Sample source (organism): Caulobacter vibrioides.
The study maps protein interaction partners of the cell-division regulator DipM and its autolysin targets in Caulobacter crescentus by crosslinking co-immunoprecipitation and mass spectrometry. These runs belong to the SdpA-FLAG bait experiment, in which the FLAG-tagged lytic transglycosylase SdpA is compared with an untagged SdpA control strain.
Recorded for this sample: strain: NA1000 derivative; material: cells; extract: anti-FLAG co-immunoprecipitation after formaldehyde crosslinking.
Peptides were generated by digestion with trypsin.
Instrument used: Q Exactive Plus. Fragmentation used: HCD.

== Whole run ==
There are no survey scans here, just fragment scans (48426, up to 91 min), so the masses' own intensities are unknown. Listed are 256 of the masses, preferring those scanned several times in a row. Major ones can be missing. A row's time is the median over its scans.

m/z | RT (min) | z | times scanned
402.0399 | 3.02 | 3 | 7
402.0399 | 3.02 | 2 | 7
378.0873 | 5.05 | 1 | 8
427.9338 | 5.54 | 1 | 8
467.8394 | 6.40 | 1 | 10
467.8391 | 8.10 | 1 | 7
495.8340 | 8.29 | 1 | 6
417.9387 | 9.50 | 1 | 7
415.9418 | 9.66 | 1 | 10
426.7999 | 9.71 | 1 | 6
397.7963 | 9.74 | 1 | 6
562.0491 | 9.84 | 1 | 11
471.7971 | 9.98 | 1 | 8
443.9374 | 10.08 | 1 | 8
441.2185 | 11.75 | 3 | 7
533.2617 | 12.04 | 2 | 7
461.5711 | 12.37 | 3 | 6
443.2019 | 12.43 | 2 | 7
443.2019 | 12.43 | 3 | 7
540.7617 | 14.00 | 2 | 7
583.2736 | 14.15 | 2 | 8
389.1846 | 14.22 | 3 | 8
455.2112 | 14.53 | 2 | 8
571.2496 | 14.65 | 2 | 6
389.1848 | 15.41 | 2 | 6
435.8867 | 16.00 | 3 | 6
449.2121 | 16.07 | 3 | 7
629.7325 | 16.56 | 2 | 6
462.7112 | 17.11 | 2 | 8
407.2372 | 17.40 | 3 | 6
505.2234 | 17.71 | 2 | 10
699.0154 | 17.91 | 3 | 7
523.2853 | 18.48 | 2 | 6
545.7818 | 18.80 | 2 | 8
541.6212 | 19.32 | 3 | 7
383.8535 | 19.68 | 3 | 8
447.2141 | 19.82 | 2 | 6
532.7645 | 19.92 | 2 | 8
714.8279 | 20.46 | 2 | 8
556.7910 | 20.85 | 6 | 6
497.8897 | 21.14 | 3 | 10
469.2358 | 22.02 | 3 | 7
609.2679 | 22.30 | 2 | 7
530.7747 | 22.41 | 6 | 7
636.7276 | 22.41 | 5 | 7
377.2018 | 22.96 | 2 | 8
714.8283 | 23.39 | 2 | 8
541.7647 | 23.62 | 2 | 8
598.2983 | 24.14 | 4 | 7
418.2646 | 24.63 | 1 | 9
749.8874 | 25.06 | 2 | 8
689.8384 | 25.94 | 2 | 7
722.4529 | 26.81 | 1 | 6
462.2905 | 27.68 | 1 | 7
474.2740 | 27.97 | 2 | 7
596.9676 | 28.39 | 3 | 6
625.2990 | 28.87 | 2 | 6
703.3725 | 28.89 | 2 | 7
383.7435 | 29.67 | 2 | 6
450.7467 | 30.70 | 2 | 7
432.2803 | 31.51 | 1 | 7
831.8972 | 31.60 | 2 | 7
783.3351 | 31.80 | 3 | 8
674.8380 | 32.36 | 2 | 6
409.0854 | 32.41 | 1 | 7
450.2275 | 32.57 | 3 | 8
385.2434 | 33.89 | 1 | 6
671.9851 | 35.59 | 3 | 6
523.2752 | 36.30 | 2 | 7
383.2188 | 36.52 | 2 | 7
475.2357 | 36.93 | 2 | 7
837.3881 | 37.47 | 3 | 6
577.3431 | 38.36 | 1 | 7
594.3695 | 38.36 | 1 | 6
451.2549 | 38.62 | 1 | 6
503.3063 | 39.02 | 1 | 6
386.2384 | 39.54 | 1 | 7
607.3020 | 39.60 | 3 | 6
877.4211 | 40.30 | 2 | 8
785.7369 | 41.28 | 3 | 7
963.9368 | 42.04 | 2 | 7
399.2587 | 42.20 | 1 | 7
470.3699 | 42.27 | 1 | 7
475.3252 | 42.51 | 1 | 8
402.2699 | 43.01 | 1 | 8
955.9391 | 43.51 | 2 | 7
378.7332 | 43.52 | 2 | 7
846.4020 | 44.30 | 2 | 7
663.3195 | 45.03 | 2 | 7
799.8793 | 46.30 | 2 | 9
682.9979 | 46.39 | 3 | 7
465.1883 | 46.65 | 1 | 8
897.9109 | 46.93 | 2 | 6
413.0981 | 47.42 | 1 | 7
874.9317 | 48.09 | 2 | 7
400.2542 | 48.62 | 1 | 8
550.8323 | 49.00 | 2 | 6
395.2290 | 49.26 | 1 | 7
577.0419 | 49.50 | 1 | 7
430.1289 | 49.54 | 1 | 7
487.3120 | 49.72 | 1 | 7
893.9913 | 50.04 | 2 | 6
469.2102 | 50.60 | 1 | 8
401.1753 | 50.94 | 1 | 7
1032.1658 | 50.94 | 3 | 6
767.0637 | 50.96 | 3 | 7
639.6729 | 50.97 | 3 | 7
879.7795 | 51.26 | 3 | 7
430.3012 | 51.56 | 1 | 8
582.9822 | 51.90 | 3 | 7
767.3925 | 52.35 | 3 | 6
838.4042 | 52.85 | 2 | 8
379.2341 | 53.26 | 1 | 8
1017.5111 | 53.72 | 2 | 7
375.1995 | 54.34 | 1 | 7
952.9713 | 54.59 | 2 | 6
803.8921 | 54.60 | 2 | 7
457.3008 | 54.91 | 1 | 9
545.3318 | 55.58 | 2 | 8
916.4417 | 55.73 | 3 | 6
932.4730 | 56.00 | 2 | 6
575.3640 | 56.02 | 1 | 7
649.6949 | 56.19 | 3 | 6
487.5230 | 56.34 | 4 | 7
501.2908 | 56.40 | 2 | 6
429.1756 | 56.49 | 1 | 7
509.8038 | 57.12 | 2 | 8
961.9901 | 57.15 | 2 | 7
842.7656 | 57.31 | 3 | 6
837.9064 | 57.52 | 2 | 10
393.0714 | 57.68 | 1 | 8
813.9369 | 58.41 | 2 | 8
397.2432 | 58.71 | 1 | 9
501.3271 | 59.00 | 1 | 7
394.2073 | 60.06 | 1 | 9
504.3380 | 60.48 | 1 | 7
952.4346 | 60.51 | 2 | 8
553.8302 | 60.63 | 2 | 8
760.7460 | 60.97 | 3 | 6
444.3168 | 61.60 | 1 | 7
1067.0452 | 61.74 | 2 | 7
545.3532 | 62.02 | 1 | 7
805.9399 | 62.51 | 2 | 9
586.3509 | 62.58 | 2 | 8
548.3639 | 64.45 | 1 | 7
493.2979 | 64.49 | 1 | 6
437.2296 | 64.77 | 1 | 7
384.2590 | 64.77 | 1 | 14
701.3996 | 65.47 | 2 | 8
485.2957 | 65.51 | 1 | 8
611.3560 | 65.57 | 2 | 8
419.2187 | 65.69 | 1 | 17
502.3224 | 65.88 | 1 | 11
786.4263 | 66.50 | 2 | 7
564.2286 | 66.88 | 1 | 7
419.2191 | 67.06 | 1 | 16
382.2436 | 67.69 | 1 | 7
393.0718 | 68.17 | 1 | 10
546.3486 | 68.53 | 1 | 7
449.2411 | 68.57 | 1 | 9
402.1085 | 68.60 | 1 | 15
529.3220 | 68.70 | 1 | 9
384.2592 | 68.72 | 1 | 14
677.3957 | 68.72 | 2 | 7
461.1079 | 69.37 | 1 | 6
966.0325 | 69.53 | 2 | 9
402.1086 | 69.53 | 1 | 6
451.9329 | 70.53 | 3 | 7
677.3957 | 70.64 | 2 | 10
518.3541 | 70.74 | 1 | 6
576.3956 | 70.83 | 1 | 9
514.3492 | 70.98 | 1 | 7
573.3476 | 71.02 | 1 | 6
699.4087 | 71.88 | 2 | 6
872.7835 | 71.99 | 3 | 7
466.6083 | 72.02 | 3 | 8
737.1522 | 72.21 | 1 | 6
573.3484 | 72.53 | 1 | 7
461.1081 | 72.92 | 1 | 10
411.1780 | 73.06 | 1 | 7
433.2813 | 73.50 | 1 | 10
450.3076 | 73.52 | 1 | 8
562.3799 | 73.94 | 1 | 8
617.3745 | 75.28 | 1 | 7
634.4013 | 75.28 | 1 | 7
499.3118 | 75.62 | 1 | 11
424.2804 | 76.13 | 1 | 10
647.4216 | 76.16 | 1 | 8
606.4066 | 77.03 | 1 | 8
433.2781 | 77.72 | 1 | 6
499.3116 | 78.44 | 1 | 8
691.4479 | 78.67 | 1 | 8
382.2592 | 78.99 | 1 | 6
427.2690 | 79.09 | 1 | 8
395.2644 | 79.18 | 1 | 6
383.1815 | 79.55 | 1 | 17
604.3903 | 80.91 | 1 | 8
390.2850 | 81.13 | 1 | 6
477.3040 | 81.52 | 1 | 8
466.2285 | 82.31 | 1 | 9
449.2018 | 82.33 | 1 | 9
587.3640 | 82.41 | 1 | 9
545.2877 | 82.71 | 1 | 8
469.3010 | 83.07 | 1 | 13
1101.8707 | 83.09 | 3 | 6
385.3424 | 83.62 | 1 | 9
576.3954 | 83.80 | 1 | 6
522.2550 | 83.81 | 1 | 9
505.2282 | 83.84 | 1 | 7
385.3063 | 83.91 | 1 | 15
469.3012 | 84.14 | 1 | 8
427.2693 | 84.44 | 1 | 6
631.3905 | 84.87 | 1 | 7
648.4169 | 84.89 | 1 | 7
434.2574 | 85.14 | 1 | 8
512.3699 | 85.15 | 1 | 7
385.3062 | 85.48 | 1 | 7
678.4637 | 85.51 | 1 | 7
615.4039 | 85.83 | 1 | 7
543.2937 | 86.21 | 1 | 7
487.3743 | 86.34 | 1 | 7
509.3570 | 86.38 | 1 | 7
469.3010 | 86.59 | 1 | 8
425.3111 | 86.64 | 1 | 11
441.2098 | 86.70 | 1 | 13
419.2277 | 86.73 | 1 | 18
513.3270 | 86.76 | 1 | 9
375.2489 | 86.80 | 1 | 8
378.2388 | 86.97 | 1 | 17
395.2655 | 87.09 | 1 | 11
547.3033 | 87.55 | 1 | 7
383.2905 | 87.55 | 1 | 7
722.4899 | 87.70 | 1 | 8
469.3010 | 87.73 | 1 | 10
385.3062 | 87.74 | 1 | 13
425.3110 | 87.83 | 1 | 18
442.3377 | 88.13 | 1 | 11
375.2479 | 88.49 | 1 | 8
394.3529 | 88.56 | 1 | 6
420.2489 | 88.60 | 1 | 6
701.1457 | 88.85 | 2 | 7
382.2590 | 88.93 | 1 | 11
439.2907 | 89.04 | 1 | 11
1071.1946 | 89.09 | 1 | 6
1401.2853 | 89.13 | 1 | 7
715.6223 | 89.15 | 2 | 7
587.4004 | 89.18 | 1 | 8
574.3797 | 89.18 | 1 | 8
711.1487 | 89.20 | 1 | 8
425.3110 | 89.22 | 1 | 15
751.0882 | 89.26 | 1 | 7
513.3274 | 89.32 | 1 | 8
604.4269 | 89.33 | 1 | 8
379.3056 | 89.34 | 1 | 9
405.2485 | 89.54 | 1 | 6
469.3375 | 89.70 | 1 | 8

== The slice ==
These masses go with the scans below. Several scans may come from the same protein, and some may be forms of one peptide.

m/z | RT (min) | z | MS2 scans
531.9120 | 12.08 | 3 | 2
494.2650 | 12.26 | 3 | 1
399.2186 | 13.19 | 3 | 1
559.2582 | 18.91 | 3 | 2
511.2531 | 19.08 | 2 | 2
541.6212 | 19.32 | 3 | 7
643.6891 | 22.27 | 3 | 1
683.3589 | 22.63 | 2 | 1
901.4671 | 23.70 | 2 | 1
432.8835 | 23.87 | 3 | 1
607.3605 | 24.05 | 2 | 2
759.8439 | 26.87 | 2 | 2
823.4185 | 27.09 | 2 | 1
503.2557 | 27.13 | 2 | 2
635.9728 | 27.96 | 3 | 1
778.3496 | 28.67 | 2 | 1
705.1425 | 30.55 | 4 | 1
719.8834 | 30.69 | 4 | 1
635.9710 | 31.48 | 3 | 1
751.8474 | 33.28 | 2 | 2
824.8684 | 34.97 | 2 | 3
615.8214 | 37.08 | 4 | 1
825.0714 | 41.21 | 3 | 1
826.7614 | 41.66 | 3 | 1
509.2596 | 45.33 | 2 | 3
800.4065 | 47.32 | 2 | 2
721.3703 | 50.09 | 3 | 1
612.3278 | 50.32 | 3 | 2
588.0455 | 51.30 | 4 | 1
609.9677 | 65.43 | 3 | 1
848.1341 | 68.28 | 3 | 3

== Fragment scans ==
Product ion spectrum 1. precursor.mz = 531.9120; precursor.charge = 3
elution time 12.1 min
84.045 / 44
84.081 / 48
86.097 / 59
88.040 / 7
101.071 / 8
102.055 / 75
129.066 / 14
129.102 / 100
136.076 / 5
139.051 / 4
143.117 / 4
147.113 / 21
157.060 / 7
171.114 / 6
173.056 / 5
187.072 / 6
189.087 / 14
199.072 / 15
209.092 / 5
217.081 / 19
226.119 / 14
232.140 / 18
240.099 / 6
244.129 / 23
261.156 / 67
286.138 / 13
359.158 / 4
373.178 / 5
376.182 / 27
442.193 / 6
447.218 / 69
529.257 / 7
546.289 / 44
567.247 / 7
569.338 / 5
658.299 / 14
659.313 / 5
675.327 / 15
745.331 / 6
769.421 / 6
Putative peptide: DGLKDESSSEVADNK
Estimated confidence: 99%
Source protein: Sec-independent protein translocase protein TatA (tatA, B8GX57)
Interpreted peaks: 84.05 [immonium E-18], 84.08 [immonium K-17], 86.10 [immonium L/I], 88.04 [a1], 102.06 [immonium E], 129.10 [y1-18], 143.12 [int. GL-28], 147.11 [y1], 171.11 [int. GL], 173.06 [b2], 187.07 [int. AD], 189.09 [int. ES-28], 199.07 [int. ES-18], 217.08 [int. ES], 244.13 [y2-17], 261.16 [y2], 286.14 [b3], 359.16 [y3-17], 373.18 [b7^2+], 376.18 [y3], 447.22 [y4], 529.26 [b5], 546.29 [y5], 658.30 [b6], 675.33 [y6], 745.33 [b7]

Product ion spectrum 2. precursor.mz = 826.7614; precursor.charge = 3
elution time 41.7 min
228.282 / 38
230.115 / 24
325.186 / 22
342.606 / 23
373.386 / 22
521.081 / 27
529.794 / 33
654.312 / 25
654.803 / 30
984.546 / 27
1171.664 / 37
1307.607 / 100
Putative peptide: AASLIAIHSHGIPTGFSEAAEAEAK
Estimated confidence: 60%
Source protein: Ribonuclease R (rnr, A0A0H3CAS2), if the peptide is right
Interpreted peaks: 230.12 [b3], 325.19 [b4-18], 529.79 [b11^2+], 654.31 [y13^2+], 1171.66 [b12], 1307.61 [y13]

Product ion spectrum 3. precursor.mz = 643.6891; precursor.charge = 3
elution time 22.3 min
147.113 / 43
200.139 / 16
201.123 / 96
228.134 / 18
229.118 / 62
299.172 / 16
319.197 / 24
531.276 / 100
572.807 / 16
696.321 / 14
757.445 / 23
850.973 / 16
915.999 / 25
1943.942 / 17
Putative peptide: VEEETKTKGGIIIPDTAK
Estimated confidence: 90%
Source protein: Co-chaperonin GroES (groES, B8H164)
Interpreted peaks: 147.11 [y1], 200.14 [y2-18], 201.12 [a2], 228.13 [int. GGI], 229.12 [b2], 319.20 [y3], 531.28 [y5], 757.45 [y7], 850.97 [y16^2+]

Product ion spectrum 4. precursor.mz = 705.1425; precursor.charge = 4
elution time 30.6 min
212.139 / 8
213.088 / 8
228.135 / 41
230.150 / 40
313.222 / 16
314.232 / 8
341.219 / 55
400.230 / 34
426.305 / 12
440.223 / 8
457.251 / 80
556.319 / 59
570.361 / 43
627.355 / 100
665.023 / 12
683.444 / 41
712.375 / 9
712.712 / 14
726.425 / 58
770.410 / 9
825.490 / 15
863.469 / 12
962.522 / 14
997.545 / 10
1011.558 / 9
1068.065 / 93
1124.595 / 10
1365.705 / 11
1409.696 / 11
Putative peptide: TKGGIIIPDTAKEKPQEGEVVAVGPGAR
Estimated confidence: 90%
Source protein: Co-chaperonin GroES (groES, B8H164)
Interpreted peaks: 212.14 [b2-18], 213.09 [int. PD], 228.14 [int. GGI], 230.15 [b2], 341.22 [int. GGII], 400.23 [y4], 440.22 [y5-17], 457.25 [y5], 556.32 [y6], 570.36 [b6], 627.36 [y7], 665.02 [b19^3+], 683.44 [b7], 712.38 [y21^3+], 712.71 [y21^3+ 13C], 726.43 [y8], 825.49 [y9], 863.47 [y26^3+], 1011.56 [y11], 1068.07 [y21^2+], 1124.60 [y22^2+], 1365.71 [y14]

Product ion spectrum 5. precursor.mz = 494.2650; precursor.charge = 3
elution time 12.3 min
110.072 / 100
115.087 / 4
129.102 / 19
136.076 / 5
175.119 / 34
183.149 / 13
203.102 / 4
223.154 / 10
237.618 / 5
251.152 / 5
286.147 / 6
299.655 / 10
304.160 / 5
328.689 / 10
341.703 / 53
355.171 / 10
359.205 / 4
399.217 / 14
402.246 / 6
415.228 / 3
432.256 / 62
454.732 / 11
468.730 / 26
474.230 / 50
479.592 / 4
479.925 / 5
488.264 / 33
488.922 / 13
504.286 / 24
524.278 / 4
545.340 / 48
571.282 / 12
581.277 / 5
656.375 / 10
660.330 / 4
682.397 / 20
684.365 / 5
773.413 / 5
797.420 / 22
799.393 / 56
Putative peptide: TTRDPIDHIKER
Estimated confidence: 99%
Source protein: Pyruvate dehydrogenase E1 component subunit alpha (pdhA, A0A0H3C8U6)
Interpreted peaks: 110.07 [immonium H], 175.12 [y1], 203.10 [b2], 223.15 [int. HI-28], 237.62 [b4^2+], 251.15 [int. HI], 286.15 [b5^2+], 304.16 [y2], 341.70 [y5^2+], 359.21 [b3], 399.22 [y6^2+], 415.23 [y3-17], 432.26 [y3], 468.73 [b8^2+], 474.23 [b4], 488.26 [parent-18^3+], 504.29 [y8^2+], 545.34 [y4], 571.28 [b5], 656.38 [a6], 682.40 [y5], 684.37 [b6], 797.42 [y6], 799.39 [b7]
Probable co-eluting peptide: RSAEHQIEEVGAR (3+, m/z 494.59): 402.25 [y4], 581.28 [b5], 660.33 [y6], 773.41 [y7]

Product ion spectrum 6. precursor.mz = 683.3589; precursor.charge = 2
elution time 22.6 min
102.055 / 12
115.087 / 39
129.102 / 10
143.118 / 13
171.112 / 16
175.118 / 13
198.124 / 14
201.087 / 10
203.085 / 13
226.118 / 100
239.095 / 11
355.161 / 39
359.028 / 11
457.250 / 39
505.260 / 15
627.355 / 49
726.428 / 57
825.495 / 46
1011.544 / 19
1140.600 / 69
Against scan 4, this peptide measures about 1451.84 Da lighter. The peaks in common include scan 4's y5, y7, y8, y9 and y11.
Putative peptide: PQEGEVVAVGPGAR
Estimated confidence: 99%
Source protein: Co-chaperonin GroES (groES, B8H164)
Interpreted peaks: 102.06 [immonium E], 143.12 [int. VA-28], 171.11 [int. VA], 175.12 [y1], 198.12 [a2], 226.12 [b2], 355.16 [b3], 457.25 [y5], 627.36 [y7], 726.43 [y8], 825.50 [y9], 1011.54 [y11], 1140.60 [y12]

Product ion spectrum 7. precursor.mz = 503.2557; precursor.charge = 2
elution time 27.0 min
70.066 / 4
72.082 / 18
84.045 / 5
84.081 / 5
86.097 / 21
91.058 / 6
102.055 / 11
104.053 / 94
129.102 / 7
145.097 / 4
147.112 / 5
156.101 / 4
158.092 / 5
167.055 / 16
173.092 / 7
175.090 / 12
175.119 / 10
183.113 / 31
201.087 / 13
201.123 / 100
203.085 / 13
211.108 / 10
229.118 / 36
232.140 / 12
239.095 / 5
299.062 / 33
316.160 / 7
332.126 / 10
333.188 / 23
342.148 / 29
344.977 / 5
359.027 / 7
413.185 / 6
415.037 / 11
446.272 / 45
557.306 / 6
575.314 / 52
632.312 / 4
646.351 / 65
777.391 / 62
Putative peptide: EVMAELTGR
Estimated confidence: 99%
Source protein: Pyruvate dehydrogenase E1 component subunit alpha (pdhA, A0A0H3C8U6)
Interpreted peaks: 72.08 [immonium V], 84.05 [immonium E-18], 86.10 [immonium L/I], 102.06 [a1], 104.05 [immonium M], 158.09 [y1-17], 173.09 [int. AE-28], 175.09 [int. MA-28], 175.12 [y1], 201.09 [int. AE], 201.12 [a2], 203.09 [int. MA], 211.11 [b2-18], 229.12 [b2], 232.14 [y2], 316.16 [y3-17], 332.13 [int. MAE], 333.19 [y3], 342.15 [b3-18], 413.19 [b4-18], 446.27 [y4], 557.31 [y5-18], 575.31 [y5], 646.35 [y6], 777.39 [y7]

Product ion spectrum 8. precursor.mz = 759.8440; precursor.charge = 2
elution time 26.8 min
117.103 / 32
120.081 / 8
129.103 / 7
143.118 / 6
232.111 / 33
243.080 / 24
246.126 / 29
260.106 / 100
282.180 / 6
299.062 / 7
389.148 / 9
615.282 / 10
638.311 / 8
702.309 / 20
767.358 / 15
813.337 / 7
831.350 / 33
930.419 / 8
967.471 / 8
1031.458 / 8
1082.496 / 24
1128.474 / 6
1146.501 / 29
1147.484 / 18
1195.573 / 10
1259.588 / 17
Putative peptide: VC(+57.02)IDTVESGYM(+15.99)TK
Estimated confidence: 99%
Source protein: Isocitrate dehydrogenase [NADP] (CCNA_02607, A0A0H3C9I5)
Interpreted peaks: 129.10 [y1-18], 232.11 [a2], 260.11 [b2], 389.15 [int. C(+57.02)ID], 615.28 [y5], 638.31 [y6-64], 702.31 [y6], 767.36 [y7-64], 813.34 [y7-18], 831.35 [y7], 930.42 [y8], 967.47 [y9-64], 1031.46 [y9], 1082.50 [y10-64], 1128.47 [y10-18], 1146.50 [y10], 1259.59 [y11]

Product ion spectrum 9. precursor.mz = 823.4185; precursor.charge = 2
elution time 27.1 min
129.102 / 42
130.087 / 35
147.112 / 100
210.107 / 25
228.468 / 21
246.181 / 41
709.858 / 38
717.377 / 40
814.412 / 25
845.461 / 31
Putative peptide: AGVTEDDLKGVDAEVK
Estimated confidence: 90%
Source protein: Pyruvate dehydrogenase E1 component subunit alpha (pdhA, A0A0H3C8U6)
Interpreted peaks: 129.10 [y1-18], 130.09 [y1-17], 147.11 [y1], 246.18 [y2], 709.86 [y13^2+], 717.38 [y7], 814.41 [parent-18^2+]

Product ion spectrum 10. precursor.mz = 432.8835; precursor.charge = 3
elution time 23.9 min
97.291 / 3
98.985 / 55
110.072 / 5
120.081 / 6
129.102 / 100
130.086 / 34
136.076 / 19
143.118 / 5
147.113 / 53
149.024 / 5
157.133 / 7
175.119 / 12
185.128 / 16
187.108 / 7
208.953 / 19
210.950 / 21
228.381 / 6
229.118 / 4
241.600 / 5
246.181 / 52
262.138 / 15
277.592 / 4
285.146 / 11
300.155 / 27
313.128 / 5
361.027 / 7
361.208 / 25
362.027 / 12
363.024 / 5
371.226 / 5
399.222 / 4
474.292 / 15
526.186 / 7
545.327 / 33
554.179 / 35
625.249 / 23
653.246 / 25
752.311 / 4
Putative peptide: NDKGDVVALDVK + an aluminium ion in place of three protons (+23.958 Da) (site open)
Estimated confidence: 90%
Source protein: Co-chaperonin GroES (groES, B8H164)
Interpreted peaks: 129.10 [y1-18], 130.09 [y1-17], 147.11 [y1], 157.13 [int. AL-28], 185.13 [int. AL], 229.12 [int. LD], 246.18 [y2], 277.59 [b5^2+], 300.16 [int. ALD], 361.21 [y3], 399.22 [int. VALD], 474.29 [y4], 526.19 [a5], 545.33 [y5], 554.18 [b5], 625.25 [a6], 653.25 [b6], 752.31 [b7]

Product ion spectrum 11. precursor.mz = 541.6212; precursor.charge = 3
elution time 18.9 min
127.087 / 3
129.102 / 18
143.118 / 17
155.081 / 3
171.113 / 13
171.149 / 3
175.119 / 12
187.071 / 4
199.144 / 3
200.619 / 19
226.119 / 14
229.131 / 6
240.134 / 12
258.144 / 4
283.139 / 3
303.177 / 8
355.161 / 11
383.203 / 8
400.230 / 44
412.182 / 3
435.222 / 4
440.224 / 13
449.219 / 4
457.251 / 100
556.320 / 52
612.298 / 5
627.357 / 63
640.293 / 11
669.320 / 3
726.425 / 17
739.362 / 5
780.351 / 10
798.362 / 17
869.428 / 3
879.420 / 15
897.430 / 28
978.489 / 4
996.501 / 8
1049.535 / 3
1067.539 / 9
Compared with scan 6, the neutral mass is about 257.14 Da heavier. The peaks in common include scan 6's y1, y5, y7 and y8. Moved by the same mass: scan 6's b3 to 612.30 (b5 here).
Putative peptide: EKPQEGEVVAVGPGAR
Estimated confidence: 99%
Source protein: Co-chaperonin GroES (groES, B8H164)
Interpreted peaks: 127.09 [int. GP-28], 143.12 [int. VA-28], 155.08 [int. GP], 171.11 [int. VA], 171.15 [int. VV-28], 175.12 [y1], 187.07 [int. EG], 199.14 [int. VV], 200.62 [y4^2+], 226.12 [int. PQ], 229.13 [y5^2+], 240.13 [b2-18], 258.14 [b2], 283.14 [int. GPGA], 303.18 [y3], 355.16 [int. PQE], 383.20 [y4-17], 400.23 [y4], 412.18 [int. PQEG], 440.22 [y5-17], 449.22 [b8^2+], 457.25 [y5], 556.32 [y6], 612.30 [b5], 627.36 [y7], 640.29 [int. PQEGEV], 669.32 [b6], 726.43 [y8], 780.35 [b7-18], 798.36 [b7], 879.42 [b8-18], 897.43 [b8], 978.49 [b9-18], 996.50 [b9], 1049.54 [b10-18], 1067.54 [b10]

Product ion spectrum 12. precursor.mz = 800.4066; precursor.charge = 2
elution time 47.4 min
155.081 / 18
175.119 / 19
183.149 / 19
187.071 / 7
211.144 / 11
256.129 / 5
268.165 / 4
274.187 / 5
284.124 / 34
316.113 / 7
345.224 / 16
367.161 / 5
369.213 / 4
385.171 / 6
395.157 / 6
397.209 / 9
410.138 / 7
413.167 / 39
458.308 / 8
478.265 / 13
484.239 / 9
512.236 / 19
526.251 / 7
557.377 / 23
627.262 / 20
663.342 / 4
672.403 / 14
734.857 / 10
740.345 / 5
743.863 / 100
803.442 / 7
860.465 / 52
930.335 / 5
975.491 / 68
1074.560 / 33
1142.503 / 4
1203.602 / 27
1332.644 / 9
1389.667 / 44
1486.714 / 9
Putative peptide: IPGEEVDGMDVIAVR
Estimated confidence: 99%
Source protein: Pyruvate dehydrogenase E1 component subunit alpha (pdhA, A0A0H3C8U6)
Interpreted peaks: 155.08 [int. PG], 175.12 [y1], 183.15 [a2], 187.07 [int. GE], 211.14 [b2], 268.17 [b3], 274.19 [y2], 284.12 [int. PGE], 316.11 [int. GEE], 345.22 [y3], 369.21 [a4], 397.21 [b4], 413.17 [int. PGEE], 458.31 [y4], 512.24 [int. PGEEV], 526.25 [b5], 557.38 [y5], 627.26 [int. PGEEVD], 672.40 [y6], 734.86 [y14-18^2+], 740.35 [b7], 743.86 [y14^2+], 803.44 [y7], 860.47 [y8], 975.49 [y9], 1074.56 [y10], 1142.50 [b11], 1203.60 [y11], 1332.64 [y12], 1389.67 [y13], 1486.71 [y14]

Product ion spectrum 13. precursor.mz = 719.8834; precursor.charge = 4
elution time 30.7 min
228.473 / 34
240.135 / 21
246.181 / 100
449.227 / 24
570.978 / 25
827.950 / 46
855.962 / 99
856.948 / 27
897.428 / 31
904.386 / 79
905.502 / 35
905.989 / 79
Against scan 11, this peptide measures about 1253.66 Da heavier. Shared peaks include that scan's b8 and b8^2+. Moved by the same mass, divided by the ion's charge: scan 11's y5^2+ to 855.96 (y17^2+ here).
Putative peptide: EKPQEGEVVAVGPGARNDKGDVVALDVK
Estimated confidence: 60%
Source protein: Co-chaperonin GroES (groES, B8H164), if the peptide is right
Interpreted peaks: 240.14 [b2-18], 246.18 [y2], 449.23 [b8^2+], 570.98 [y17^3+], 855.96 [y17^2+], 897.43 [b8], 905.50 [y18^2+]

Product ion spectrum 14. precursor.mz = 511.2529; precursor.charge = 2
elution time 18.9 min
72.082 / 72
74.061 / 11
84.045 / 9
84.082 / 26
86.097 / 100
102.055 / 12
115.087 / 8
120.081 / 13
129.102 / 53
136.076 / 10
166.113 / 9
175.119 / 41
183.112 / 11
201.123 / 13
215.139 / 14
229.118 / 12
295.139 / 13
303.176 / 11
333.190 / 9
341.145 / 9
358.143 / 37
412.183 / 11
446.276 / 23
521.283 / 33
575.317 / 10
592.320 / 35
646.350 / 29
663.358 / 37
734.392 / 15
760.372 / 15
Relative to scan 7, the neutral mass is about 15.99 Da heavier. Recurring here: scan 7's b2, y1, y3, y4, y5 and y6.
Putative peptide: EVM(+15.99)AELTGR
Estimated confidence: 99%
Source protein: Pyruvate dehydrogenase E1 component subunit alpha (pdhA, A0A0H3C8U6)
Interpreted peaks: 72.08 [immonium V], 74.06 [immonium T], 84.05 [immonium E-18], 86.10 [immonium L/I], 102.06 [a1], 175.12 [y1], 201.12 [a2], 215.14 [int. LT], 229.12 [b2], 333.19 [y3], 358.14 [b3-18], 446.28 [y4], 575.32 [y5], 646.35 [y6]

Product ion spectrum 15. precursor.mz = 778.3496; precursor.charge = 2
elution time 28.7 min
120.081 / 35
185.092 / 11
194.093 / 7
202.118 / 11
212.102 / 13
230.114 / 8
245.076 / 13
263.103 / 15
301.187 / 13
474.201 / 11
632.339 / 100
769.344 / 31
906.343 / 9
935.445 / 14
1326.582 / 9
Putative peptide: QTFDESTDPSFGPK
Estimated confidence: 90%
Source protein: Xaa-pro aminopeptidase (CCNA_01593, A0A0H3C8H0)
Interpreted peaks: 120.08 [immonium F], 185.09 [int. PS], 202.12 [a2], 212.10 [b2-18], 230.11 [b2], 245.08 [int. DE], 263.10 [int. FD], 301.19 [y3], 474.20 [b4-18], 632.34 [y6], 769.34 [parent-18^2+], 906.34 [b8-18], 935.45 [y9], 1326.58 [y12]

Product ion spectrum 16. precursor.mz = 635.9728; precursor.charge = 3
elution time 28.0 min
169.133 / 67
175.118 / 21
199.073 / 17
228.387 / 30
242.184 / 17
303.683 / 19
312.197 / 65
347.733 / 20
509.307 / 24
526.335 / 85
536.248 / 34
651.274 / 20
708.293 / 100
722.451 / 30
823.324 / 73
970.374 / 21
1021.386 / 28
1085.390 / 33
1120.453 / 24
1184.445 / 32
Putative peptide: IKVANPVVDM(+15.99)DGDEMTR
Estimated confidence: 99%
Source protein: Isocitrate dehydrogenase [NADP] (CCNA_02607, A0A0H3C9I5)
Interpreted peaks: 175.12 [y1], 242.18 [b2], 303.68 [b6-17^2+], 312.20 [b6^2+], 509.31 [b5-17], 526.34 [b5], 536.25 [y4], 651.27 [y5], 708.29 [y6], 722.45 [b7], 823.32 [y7], 970.37 [y8], 1021.39 [y9-64], 1085.39 [y9], 1120.45 [y10-64], 1184.45 [y10]

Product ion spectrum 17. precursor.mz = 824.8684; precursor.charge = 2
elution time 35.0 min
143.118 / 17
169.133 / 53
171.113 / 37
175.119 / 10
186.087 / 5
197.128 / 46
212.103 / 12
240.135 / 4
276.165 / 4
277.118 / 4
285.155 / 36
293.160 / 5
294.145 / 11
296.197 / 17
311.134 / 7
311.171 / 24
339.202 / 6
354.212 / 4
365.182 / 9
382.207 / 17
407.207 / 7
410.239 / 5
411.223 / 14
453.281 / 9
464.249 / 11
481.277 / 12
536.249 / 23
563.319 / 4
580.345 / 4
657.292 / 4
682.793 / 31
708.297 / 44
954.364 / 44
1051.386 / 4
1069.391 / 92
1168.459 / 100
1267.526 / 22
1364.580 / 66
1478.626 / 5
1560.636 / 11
Relative to scan 16, the neutral mass is about 257.17 Da lighter. Shared peaks include that scan's y1, y4 and y6.
Putative peptide: VANPVVDMDGDEMTR
Estimated confidence: 99%
Source protein: Isocitrate dehydrogenase [NADP] (CCNA_02607, A0A0H3C9I5)
Interpreted peaks: 143.12 [a2], 169.13 [int. PV-28], 171.11 [b2], 175.12 [y1], 186.09 [int. AN], 197.13 [int. PV], 212.10 [int. NP], 276.17 [y2], 285.16 [b3], 296.20 [int. PVV], 311.17 [int. NPV], 354.21 [a4], 365.18 [b4-17], 382.21 [b4], 407.21 [y3], 410.24 [int. NPVV], 411.22 [int. PVVD], 453.28 [a5], 464.25 [b5-17], 481.28 [b5], 536.25 [y4], 563.32 [b6-17], 580.35 [b6], 657.29 [int. PVVDMD], 682.79 [y12^2+], 708.30 [y6], 954.36 [y8], 1051.39 [y9-18], 1069.39 [y9], 1168.46 [y10], 1267.53 [y11], 1364.58 [y12], 1478.63 [y13]

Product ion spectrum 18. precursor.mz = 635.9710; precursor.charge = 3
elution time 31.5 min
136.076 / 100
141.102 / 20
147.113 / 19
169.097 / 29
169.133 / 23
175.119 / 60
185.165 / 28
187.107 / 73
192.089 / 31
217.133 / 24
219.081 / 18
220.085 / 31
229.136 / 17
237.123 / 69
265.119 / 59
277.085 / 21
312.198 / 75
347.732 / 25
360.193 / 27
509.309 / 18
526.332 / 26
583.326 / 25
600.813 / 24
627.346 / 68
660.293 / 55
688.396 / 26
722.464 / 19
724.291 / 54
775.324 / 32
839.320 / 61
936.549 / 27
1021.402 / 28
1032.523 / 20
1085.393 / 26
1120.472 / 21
Same precursor as scan 16, but 4 min later. A modification may sit on another residue here, which would move the fragments between the two sites. The peaks in common include scan 16's b5, b6^2+, b7, y1 and y9.
Putative peptide: IKVANPVVDMDGDEM(+15.99)TR
Estimated confidence: 99%
Source protein: Isocitrate dehydrogenase [NADP] (CCNA_02607, A0A0H3C9I5)
Interpreted peaks: 175.12 [y1], 312.20 [b6^2+], 509.31 [b5-17], 526.33 [b5], 660.29 [y6-64], 722.46 [b7], 724.29 [y6], 775.32 [y7-64], 839.32 [y7], 936.55 [b9], 1085.39 [y9]

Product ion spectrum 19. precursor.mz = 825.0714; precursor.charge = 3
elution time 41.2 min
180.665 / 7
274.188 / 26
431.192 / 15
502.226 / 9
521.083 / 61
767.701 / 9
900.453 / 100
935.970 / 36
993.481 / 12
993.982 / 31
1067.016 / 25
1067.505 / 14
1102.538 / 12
Putative peptide: TAPAFDAPGAETPDAERYPIEVR
Estimated confidence: 90%
Source protein: ABC transporter ATP-binding protein (CCNA_02404, A0A0H3C8Z9)
Interpreted peaks: 274.19 [y2], 431.19 [int. PAFD], 502.23 [int. PAFDA], 900.45 [y16^2+], 935.97 [y17^2+], 993.48 [y18^2+], 1067.02 [y19^2+], 1102.54 [y20^2+]

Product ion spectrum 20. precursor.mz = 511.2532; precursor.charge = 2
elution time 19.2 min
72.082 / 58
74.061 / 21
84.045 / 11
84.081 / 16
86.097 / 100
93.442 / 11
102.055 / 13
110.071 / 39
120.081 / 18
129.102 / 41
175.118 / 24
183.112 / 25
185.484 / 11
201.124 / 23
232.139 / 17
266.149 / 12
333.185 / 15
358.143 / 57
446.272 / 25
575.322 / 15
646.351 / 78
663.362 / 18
The same precursor as scan 14 and at about the same time. The peaks in common include that scan's y1, y3, y4, y5 and y6.
Putative peptide: EVM(+15.99)AELTGR
Estimated confidence: 99%
Source protein: Pyruvate dehydrogenase E1 component subunit alpha (pdhA, A0A0H3C8U6)
Interpreted peaks: 72.08 [immonium V], 74.06 [immonium T], 84.05 [immonium E-18], 86.10 [immonium L/I], 102.06 [a1], 175.12 [y1], 201.12 [a2], 232.14 [y2], 333.19 [y3], 358.14 [b3-18], 446.27 [y4], 575.32 [y5], 646.35 [y6]

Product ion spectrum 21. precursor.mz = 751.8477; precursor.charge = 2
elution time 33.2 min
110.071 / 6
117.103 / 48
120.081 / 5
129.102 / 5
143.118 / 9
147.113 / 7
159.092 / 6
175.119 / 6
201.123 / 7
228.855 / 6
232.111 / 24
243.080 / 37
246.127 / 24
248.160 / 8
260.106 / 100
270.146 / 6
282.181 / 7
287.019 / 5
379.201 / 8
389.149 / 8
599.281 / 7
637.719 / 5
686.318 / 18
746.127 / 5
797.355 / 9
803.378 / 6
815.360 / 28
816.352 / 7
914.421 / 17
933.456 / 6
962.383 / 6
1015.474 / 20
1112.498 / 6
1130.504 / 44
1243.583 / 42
Against scan 8, this peptide measures about 15.99 Da lighter. The peaks in common include scan 8's b2. Shifted by that mass: scan 8's y5 to 599.28, y6 to 686.32, y7 to 815.36, y8 to 914.42, y9 to 1015.47.
Putative peptide: VC(+57.02)IDTVESGYMTK
Estimated confidence: 99%
Source protein: Isocitrate dehydrogenase [NADP] (CCNA_02607, A0A0H3C9I5)
Interpreted peaks: 129.10 [y1-18], 147.11 [y1], 201.12 [int. TV], 232.11 [a2], 248.16 [y2], 260.11 [b2], 379.20 [y3], 389.15 [int. C(+57.02)ID], 599.28 [y5], 686.32 [y6], 797.36 [y7-18], 815.36 [y7], 914.42 [y8], 1015.47 [y9], 1112.50 [y10-18], 1130.50 [y10], 1243.58 [y11]

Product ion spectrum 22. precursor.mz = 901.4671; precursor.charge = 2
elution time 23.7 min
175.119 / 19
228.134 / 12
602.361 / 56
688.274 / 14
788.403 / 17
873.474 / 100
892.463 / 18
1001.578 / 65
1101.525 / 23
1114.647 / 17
Putative peptide: AGVTEDDLKGVDAEVKR
Estimated confidence: 90%
Source protein: Pyruvate dehydrogenase E1 component subunit alpha (pdhA, A0A0H3C8U6)
Interpreted peaks: 175.12 [y1], 228.13 [b3], 602.36 [y5], 688.27 [b7], 873.47 [y8], 892.46 [parent-18^2+], 1001.58 [y9], 1114.65 [y10]

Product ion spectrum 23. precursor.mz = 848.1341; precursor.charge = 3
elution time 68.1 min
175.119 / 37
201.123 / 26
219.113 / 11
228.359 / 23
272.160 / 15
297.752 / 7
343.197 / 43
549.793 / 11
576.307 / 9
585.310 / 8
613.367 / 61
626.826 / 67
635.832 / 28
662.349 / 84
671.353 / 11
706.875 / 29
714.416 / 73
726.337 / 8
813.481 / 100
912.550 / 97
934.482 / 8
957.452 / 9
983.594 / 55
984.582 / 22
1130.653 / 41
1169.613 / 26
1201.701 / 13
Putative peptide: unidentified

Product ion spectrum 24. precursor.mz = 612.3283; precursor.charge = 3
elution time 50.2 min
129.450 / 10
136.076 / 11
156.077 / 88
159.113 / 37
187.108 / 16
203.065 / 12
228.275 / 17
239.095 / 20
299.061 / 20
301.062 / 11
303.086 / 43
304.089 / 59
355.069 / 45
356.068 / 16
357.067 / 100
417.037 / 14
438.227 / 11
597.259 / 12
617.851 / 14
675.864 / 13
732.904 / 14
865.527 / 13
Putative peptide: VSDALDGLVVRLPESQH
Estimated confidence: 90%
Source protein: 2Fe-2S ferredoxin (fdxB, P37098)
Interpreted peaks: 156.08 [y1], 159.11 [a2], 187.11 [b2], 597.26 [y5], 617.85 [y11^2+], 732.90 [b14^2+]

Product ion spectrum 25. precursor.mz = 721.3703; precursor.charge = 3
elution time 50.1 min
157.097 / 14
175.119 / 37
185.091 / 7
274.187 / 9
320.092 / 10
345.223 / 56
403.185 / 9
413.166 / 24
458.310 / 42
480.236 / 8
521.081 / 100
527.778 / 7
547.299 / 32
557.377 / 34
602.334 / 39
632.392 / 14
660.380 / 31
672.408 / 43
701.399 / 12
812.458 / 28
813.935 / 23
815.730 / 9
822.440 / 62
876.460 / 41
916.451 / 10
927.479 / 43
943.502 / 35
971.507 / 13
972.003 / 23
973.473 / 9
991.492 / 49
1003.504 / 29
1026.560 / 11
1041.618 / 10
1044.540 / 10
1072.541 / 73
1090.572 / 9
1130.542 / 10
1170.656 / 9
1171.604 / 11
Against scan 12, the neutral mass is about 562.29 Da heavier. Shared peaks include scan 12's y1, y2, y3, y4, y5 and y6.
Putative peptide: GVSFRIPGEEVDGM(+15.99)DVIAVR
Estimated confidence: 99%
Source protein: Pyruvate dehydrogenase E1 component subunit alpha (pdhA, A0A0H3C8U6)
Interpreted peaks: 157.10 [b2], 175.12 [y1], 274.19 [y2], 320.09 [int. DGM(+15.99)], 345.22 [y3], 413.17 [int. PGEE], 458.31 [y4], 547.30 [b5], 557.38 [y5], 632.39 [a6], 660.38 [b6], 672.41 [y6], 812.46 [y8-64], 876.46 [y8], 943.50 [b9], 971.51 [y18-64^2+], 972.00 [y18-64^2+ 13C], 973.47 [y9-18], 991.49 [y9], 1003.50 [y18^2+], 1026.56 [y10-64], 1072.54 [b10], 1171.60 [b11]

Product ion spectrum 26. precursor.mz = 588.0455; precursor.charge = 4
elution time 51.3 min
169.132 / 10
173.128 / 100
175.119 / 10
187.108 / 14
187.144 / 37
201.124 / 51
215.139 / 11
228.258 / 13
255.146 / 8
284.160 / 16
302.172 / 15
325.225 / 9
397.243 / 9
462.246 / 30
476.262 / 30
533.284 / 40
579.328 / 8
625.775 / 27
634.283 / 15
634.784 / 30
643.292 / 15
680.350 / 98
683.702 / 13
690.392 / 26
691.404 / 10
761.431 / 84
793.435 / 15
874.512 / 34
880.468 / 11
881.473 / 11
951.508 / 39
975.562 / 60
Putative peptide: QHQKGESTSTNSIASIFAWTR
Estimated confidence: 90%
Source protein: Isocitrate dehydrogenase [NADP] (CCNA_02607, A0A0H3C9I5)
Interpreted peaks: 175.12 [y1], 462.25 [y3], 476.26 [y8^2+], 533.28 [y4], 634.28 [b12-18^2+], 634.78 [b12-17^2+], 643.29 [b12^2+], 680.35 [y5], 793.44 [y6], 880.47 [y7], 881.47 [y7 13C], 951.51 [y8]
Probable co-eluting peptide: TVTIATLGFPR (2+, m/z 588.34): 201.12 [b2], 302.17 [b3], 690.39 [y6], 761.43 [y7], 874.51 [y8], 975.56 [y9]

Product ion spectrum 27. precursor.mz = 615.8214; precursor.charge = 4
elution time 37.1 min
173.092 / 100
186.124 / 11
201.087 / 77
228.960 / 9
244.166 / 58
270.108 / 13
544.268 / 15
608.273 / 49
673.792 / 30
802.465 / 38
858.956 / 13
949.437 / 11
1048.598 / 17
Putative peptide: AEASEGKAPETGVNAFVGKDELLK
Estimated confidence: 60%
Source protein: Pyruvate dehydrogenase E1 component subunit alpha (pdhA, A0A0H3C8U6), if the peptide is right
Interpreted peaks: 173.09 [a2], 186.12 [int. GK], 201.09 [b2], 802.47 [y7], 858.96 [y16^2+], 1048.60 [y9]

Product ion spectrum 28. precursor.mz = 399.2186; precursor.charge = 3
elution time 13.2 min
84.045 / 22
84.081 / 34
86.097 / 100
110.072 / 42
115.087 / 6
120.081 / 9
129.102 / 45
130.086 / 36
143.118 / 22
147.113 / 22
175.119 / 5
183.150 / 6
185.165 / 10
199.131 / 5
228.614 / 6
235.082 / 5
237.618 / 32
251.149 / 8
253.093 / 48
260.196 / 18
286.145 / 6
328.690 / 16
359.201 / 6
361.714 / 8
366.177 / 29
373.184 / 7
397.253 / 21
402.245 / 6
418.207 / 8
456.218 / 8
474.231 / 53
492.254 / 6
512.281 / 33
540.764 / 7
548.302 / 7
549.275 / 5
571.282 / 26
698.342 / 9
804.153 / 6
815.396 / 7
Compared with scan 5, the neutral mass is about 285.14 Da lighter. The peaks in common include scan 5's b3, b4, b4^2+, b5 and b5^2+. Moved by the same mass, divided by the ion's charge: scan 5's y3 to 147.11 (y1 here), y4 to 260.20 (y2 here), y5 to 397.25 (y3 here), y5^2+ to 199.13 (y3^2+ here), y6 to 512.28 (y4 here).
Putative peptide: TTRDPIDHIK
Estimated confidence: 99%
Source protein: Pyruvate dehydrogenase E1 component subunit alpha (pdhA, A0A0H3C8U6)
Interpreted peaks: 84.08 [immonium K-17], 86.10 [immonium L/I], 110.07 [immonium H], 129.10 [y1-18], 130.09 [y1-17], 147.11 [y1], 199.13 [y3^2+], 228.61 [b4-18^2+], 237.62 [b4^2+], 251.15 [int. HI], 253.09 [int. DH], 260.20 [y2], 286.15 [b5^2+], 359.20 [b3], 361.71 [y6^2+], 366.18 [int. IDH], 373.18 [int. TRD], 397.25 [y3], 456.22 [b4-18], 474.23 [b4], 512.28 [y4], 571.28 [b5]

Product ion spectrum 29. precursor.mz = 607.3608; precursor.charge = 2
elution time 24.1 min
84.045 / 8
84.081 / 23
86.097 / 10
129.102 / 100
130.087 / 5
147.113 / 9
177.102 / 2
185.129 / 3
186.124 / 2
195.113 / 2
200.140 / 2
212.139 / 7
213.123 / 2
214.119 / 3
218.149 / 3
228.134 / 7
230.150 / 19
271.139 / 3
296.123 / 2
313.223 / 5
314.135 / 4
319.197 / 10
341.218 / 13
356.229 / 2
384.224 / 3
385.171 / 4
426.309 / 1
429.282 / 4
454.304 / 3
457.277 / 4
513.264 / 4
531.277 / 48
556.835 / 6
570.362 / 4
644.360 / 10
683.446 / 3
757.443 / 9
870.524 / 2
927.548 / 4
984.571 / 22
Compared with scan 3, this peptide measures about 715.34 Da lighter. The peaks in common include that scan's y1, y3, y5 and y7.
Putative peptide: TKGGIIIPDTAK
Estimated confidence: 99%
Source protein: Co-chaperonin GroES (groES, B8H164)
Interpreted peaks: 84.08 [immonium K-17], 86.10 [immonium L/I], 129.10 [y1-18], 130.09 [y1-17], 147.11 [y1], 186.12 [int. KG], 200.14 [y2-18], 212.14 [b2-18], 213.12 [b2-17], 218.15 [y2], 228.13 [int. GGI], 230.15 [b2], 296.12 [int. PDT-18], 314.14 [int. PDT], 319.20 [y3], 341.22 [int. GGII], 356.23 [int. KGGI], 385.17 [int. PDTA], 429.28 [a5], 457.28 [b5], 513.26 [y5-18], 531.28 [y5], 556.84 [y11^2+], 570.36 [b6], 644.36 [y6], 683.45 [b7], 757.44 [y7], 870.52 [y8], 927.55 [y9], 984.57 [y10]

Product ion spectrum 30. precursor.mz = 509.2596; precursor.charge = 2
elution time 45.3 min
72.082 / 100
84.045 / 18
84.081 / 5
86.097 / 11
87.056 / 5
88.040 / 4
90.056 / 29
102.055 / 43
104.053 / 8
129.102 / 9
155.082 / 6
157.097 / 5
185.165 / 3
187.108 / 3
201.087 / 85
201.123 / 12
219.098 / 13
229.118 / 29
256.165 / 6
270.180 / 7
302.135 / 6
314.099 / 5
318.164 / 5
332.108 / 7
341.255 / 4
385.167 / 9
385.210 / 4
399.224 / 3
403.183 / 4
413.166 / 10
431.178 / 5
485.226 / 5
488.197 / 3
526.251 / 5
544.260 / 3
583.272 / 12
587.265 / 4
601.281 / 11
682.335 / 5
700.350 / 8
Putative peptide: ESDVLGVVEA
Estimated confidence: 99%
Source protein: Co-chaperonin GroES (groES, B8H164)
Interpreted peaks: 72.08 [immonium V], 84.05 [immonium E-18], 86.10 [immonium L/I], 88.04 [immonium D], 90.06 [y1], 102.06 [a1], 129.10 [int. GV-28], 157.10 [int. GV], 201.09 [y2-18], 201.12 [int. VE-28], 219.10 [y2], 229.12 [int. VE], 256.17 [int. GVV], 270.18 [int. VLG], 302.14 [int. SDV], 314.10 [b3-18], 318.16 [y3], 332.11 [b3], 385.21 [int. DVLG], 399.22 [y4-18], 403.18 [a4], 413.17 [b4-18], 431.18 [b4], 526.25 [b5-18], 544.26 [b5], 583.27 [b6-18], 601.28 [b6], 682.34 [b7-18], 700.35 [b7]

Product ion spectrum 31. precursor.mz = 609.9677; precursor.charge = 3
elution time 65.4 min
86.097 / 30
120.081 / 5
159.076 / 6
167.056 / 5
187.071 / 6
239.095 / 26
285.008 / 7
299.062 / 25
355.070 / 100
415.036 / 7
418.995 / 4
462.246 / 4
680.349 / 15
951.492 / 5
Against scan 26, the neutral mass is about 521.27 Da lighter. Shared peaks include scan 26's y3, y5 and y8.
Putative peptide: GESTSTNSIASIFAWTR
Estimated confidence: 90%
Source protein: Isocitrate dehydrogenase [NADP] (CCNA_02607, A0A0H3C9I5)
Interpreted peaks: 86.10 [immonium L/I], 120.08 [immonium F], 159.08 [a2], 187.07 [b2], 462.25 [y3], 680.35 [y5], 951.49 [y8]

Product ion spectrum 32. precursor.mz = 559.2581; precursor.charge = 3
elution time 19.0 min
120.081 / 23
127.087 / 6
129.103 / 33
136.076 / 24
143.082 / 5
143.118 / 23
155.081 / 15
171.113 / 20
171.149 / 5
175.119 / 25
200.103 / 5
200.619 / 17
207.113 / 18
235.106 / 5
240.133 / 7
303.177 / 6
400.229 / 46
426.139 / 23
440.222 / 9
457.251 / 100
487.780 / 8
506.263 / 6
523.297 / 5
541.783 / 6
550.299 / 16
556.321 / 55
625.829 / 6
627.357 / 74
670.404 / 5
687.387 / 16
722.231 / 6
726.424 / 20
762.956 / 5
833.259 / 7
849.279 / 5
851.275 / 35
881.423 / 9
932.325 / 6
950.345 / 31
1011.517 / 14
Compared with scan 11, this peptide measures about 52.91 Da heavier. The peaks in common include that scan's y1, y3, y4, y4^2+, y5, y6, y7 and y8. Shifted by that mass: that scan's b6 to 722.23, b7 to 851.28, b8 to 950.35.
Putative peptide: EKPQEGEVVAVGPGAR plus an iron(III) ion in place of three protons (+52.911 Da), site not determined
Estimated confidence: 90%
Source protein: Co-chaperonin GroES (groES, B8H164)
Interpreted peaks: 127.09 [int. GP-28], 143.12 [int. VA-28], 155.08 [int. GP], 171.11 [int. VA], 175.12 [y1], 200.62 [y4^2+], 303.18 [y3], 400.23 [y4], 426.14 [b7^2+], 440.22 [y5-17], 457.25 [y5], 556.32 [y6], 625.83 [y13-18^2+], 627.36 [y7], 722.23 [b6], 726.42 [y8], 833.26 [b7-18], 851.28 [b7], 932.33 [b8-18], 950.35 [b8]

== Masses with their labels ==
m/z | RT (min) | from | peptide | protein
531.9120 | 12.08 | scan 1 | DGLKDESSSEVADNK | tatA
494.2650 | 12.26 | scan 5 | TTRDPIDHIKER | pdhA
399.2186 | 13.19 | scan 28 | TTRDPIDHIK | pdhA
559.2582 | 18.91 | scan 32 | EKPQEGEVVAVGPGAR, carrying an iron(III) ion in place of three protons (+52.911 Da) at an undetermined site | groES
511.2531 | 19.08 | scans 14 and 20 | EVM(+15.99)AELTGR | pdhA
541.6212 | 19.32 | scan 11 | EKPQEGEVVAVGPGAR | groES
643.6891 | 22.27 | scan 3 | VEEETKTKGGIIIPDTAK | groES
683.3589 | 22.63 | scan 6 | PQEGEVVAVGPGAR | groES
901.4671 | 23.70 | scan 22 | AGVTEDDLKGVDAEVKR | pdhA
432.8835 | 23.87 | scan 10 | NDKGDVVALDVK and an aluminium ion in place of three protons (+23.958 Da), position not fixed by the fragments | groES
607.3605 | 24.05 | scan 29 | TKGGIIIPDTAK | groES
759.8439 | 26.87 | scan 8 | VC(+57.02)IDTVESGYM(+15.99)TK | Isocitrate dehydrogenase [NADP] (A0A0H3C9I5)
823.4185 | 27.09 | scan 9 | AGVTEDDLKGVDAEVK | pdhA
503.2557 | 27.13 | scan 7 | EVMAELTGR | pdhA
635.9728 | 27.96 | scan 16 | IKVANPVVDM(+15.99)DGDEMTR | Isocitrate dehydrogenase [NADP] (A0A0H3C9I5)
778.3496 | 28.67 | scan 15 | QTFDESTDPSFGPK | Xaa-pro aminopeptidase (A0A0H3C8H0)
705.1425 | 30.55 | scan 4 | TKGGIIIPDTAKEKPQEGEVVAVGPGAR | groES
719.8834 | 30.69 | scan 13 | EKPQEGEVVAVGPGARNDKGDVVALDVK (uncertain) | groES, if the peptide is right
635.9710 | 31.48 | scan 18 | IKVANPVVDMDGDEM(+15.99)TR | Isocitrate dehydrogenase [NADP] (A0A0H3C9I5)
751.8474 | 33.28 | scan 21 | VC(+57.02)IDTVESGYMTK | Isocitrate dehydrogenase [NADP] (A0A0H3C9I5)
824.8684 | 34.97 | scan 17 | VANPVVDMDGDEMTR | Isocitrate dehydrogenase [NADP] (A0A0H3C9I5)
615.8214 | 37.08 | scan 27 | AEASEGKAPETGVNAFVGKDELLK (uncertain) | pdhA, if the peptide is right
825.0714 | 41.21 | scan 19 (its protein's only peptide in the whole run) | TAPAFDAPGAETPDAERYPIEVR | ABC transporter ATP-binding protein (A0A0H3C8Z9) (rests on one peptide)
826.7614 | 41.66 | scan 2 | AASLIAIHSHGIPTGFSEAAEAEAK (uncertain) | rnr, if the peptide is right
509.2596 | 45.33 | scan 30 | ESDVLGVVEA | groES
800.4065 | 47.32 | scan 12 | IPGEEVDGMDVIAVR | pdhA
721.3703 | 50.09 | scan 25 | GVSFRIPGEEVDGM(+15.99)DVIAVR | pdhA
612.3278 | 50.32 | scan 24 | VSDALDGLVVRLPESQH | fdxB
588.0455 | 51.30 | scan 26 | QHQKGESTSTNSIASIFAWTR | Isocitrate dehydrogenase [NADP] (A0A0H3C9I5)
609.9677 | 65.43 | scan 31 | GESTSTNSIASIFAWTR | Isocitrate dehydrogenase [NADP] (A0A0H3C9I5)
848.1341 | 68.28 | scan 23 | unlabelled | -

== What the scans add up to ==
- Scans 3, 4, 6, 10, 11, 29, 30 and 32: 7 peptides of Co-chaperonin GroES (groES, B8H164). These scans cover residues 15-60 and 87-96 of its 96 residues. Scan 13 may belong here too.
- Scans 5, 7, 9, 12, 14, 20, 22, 25 and 28: 7 peptides of Pyruvate dehydrogenase E1 component subunit alpha (pdhA, A0A0H3C8U6). These scans cover residues 100-108, 215-234, 282-293 and 297-313 of its 343 residues. Scan 27 may belong here too.
- Scans 8, 16, 17, 18, 21, 26 and 31: 5 peptides of Isocitrate dehydrogenase [NADP] (CCNA_02607, A0A0H3C9I5). These scans cover residues 4-20, 316-336 and 360-372 of its 403 residues.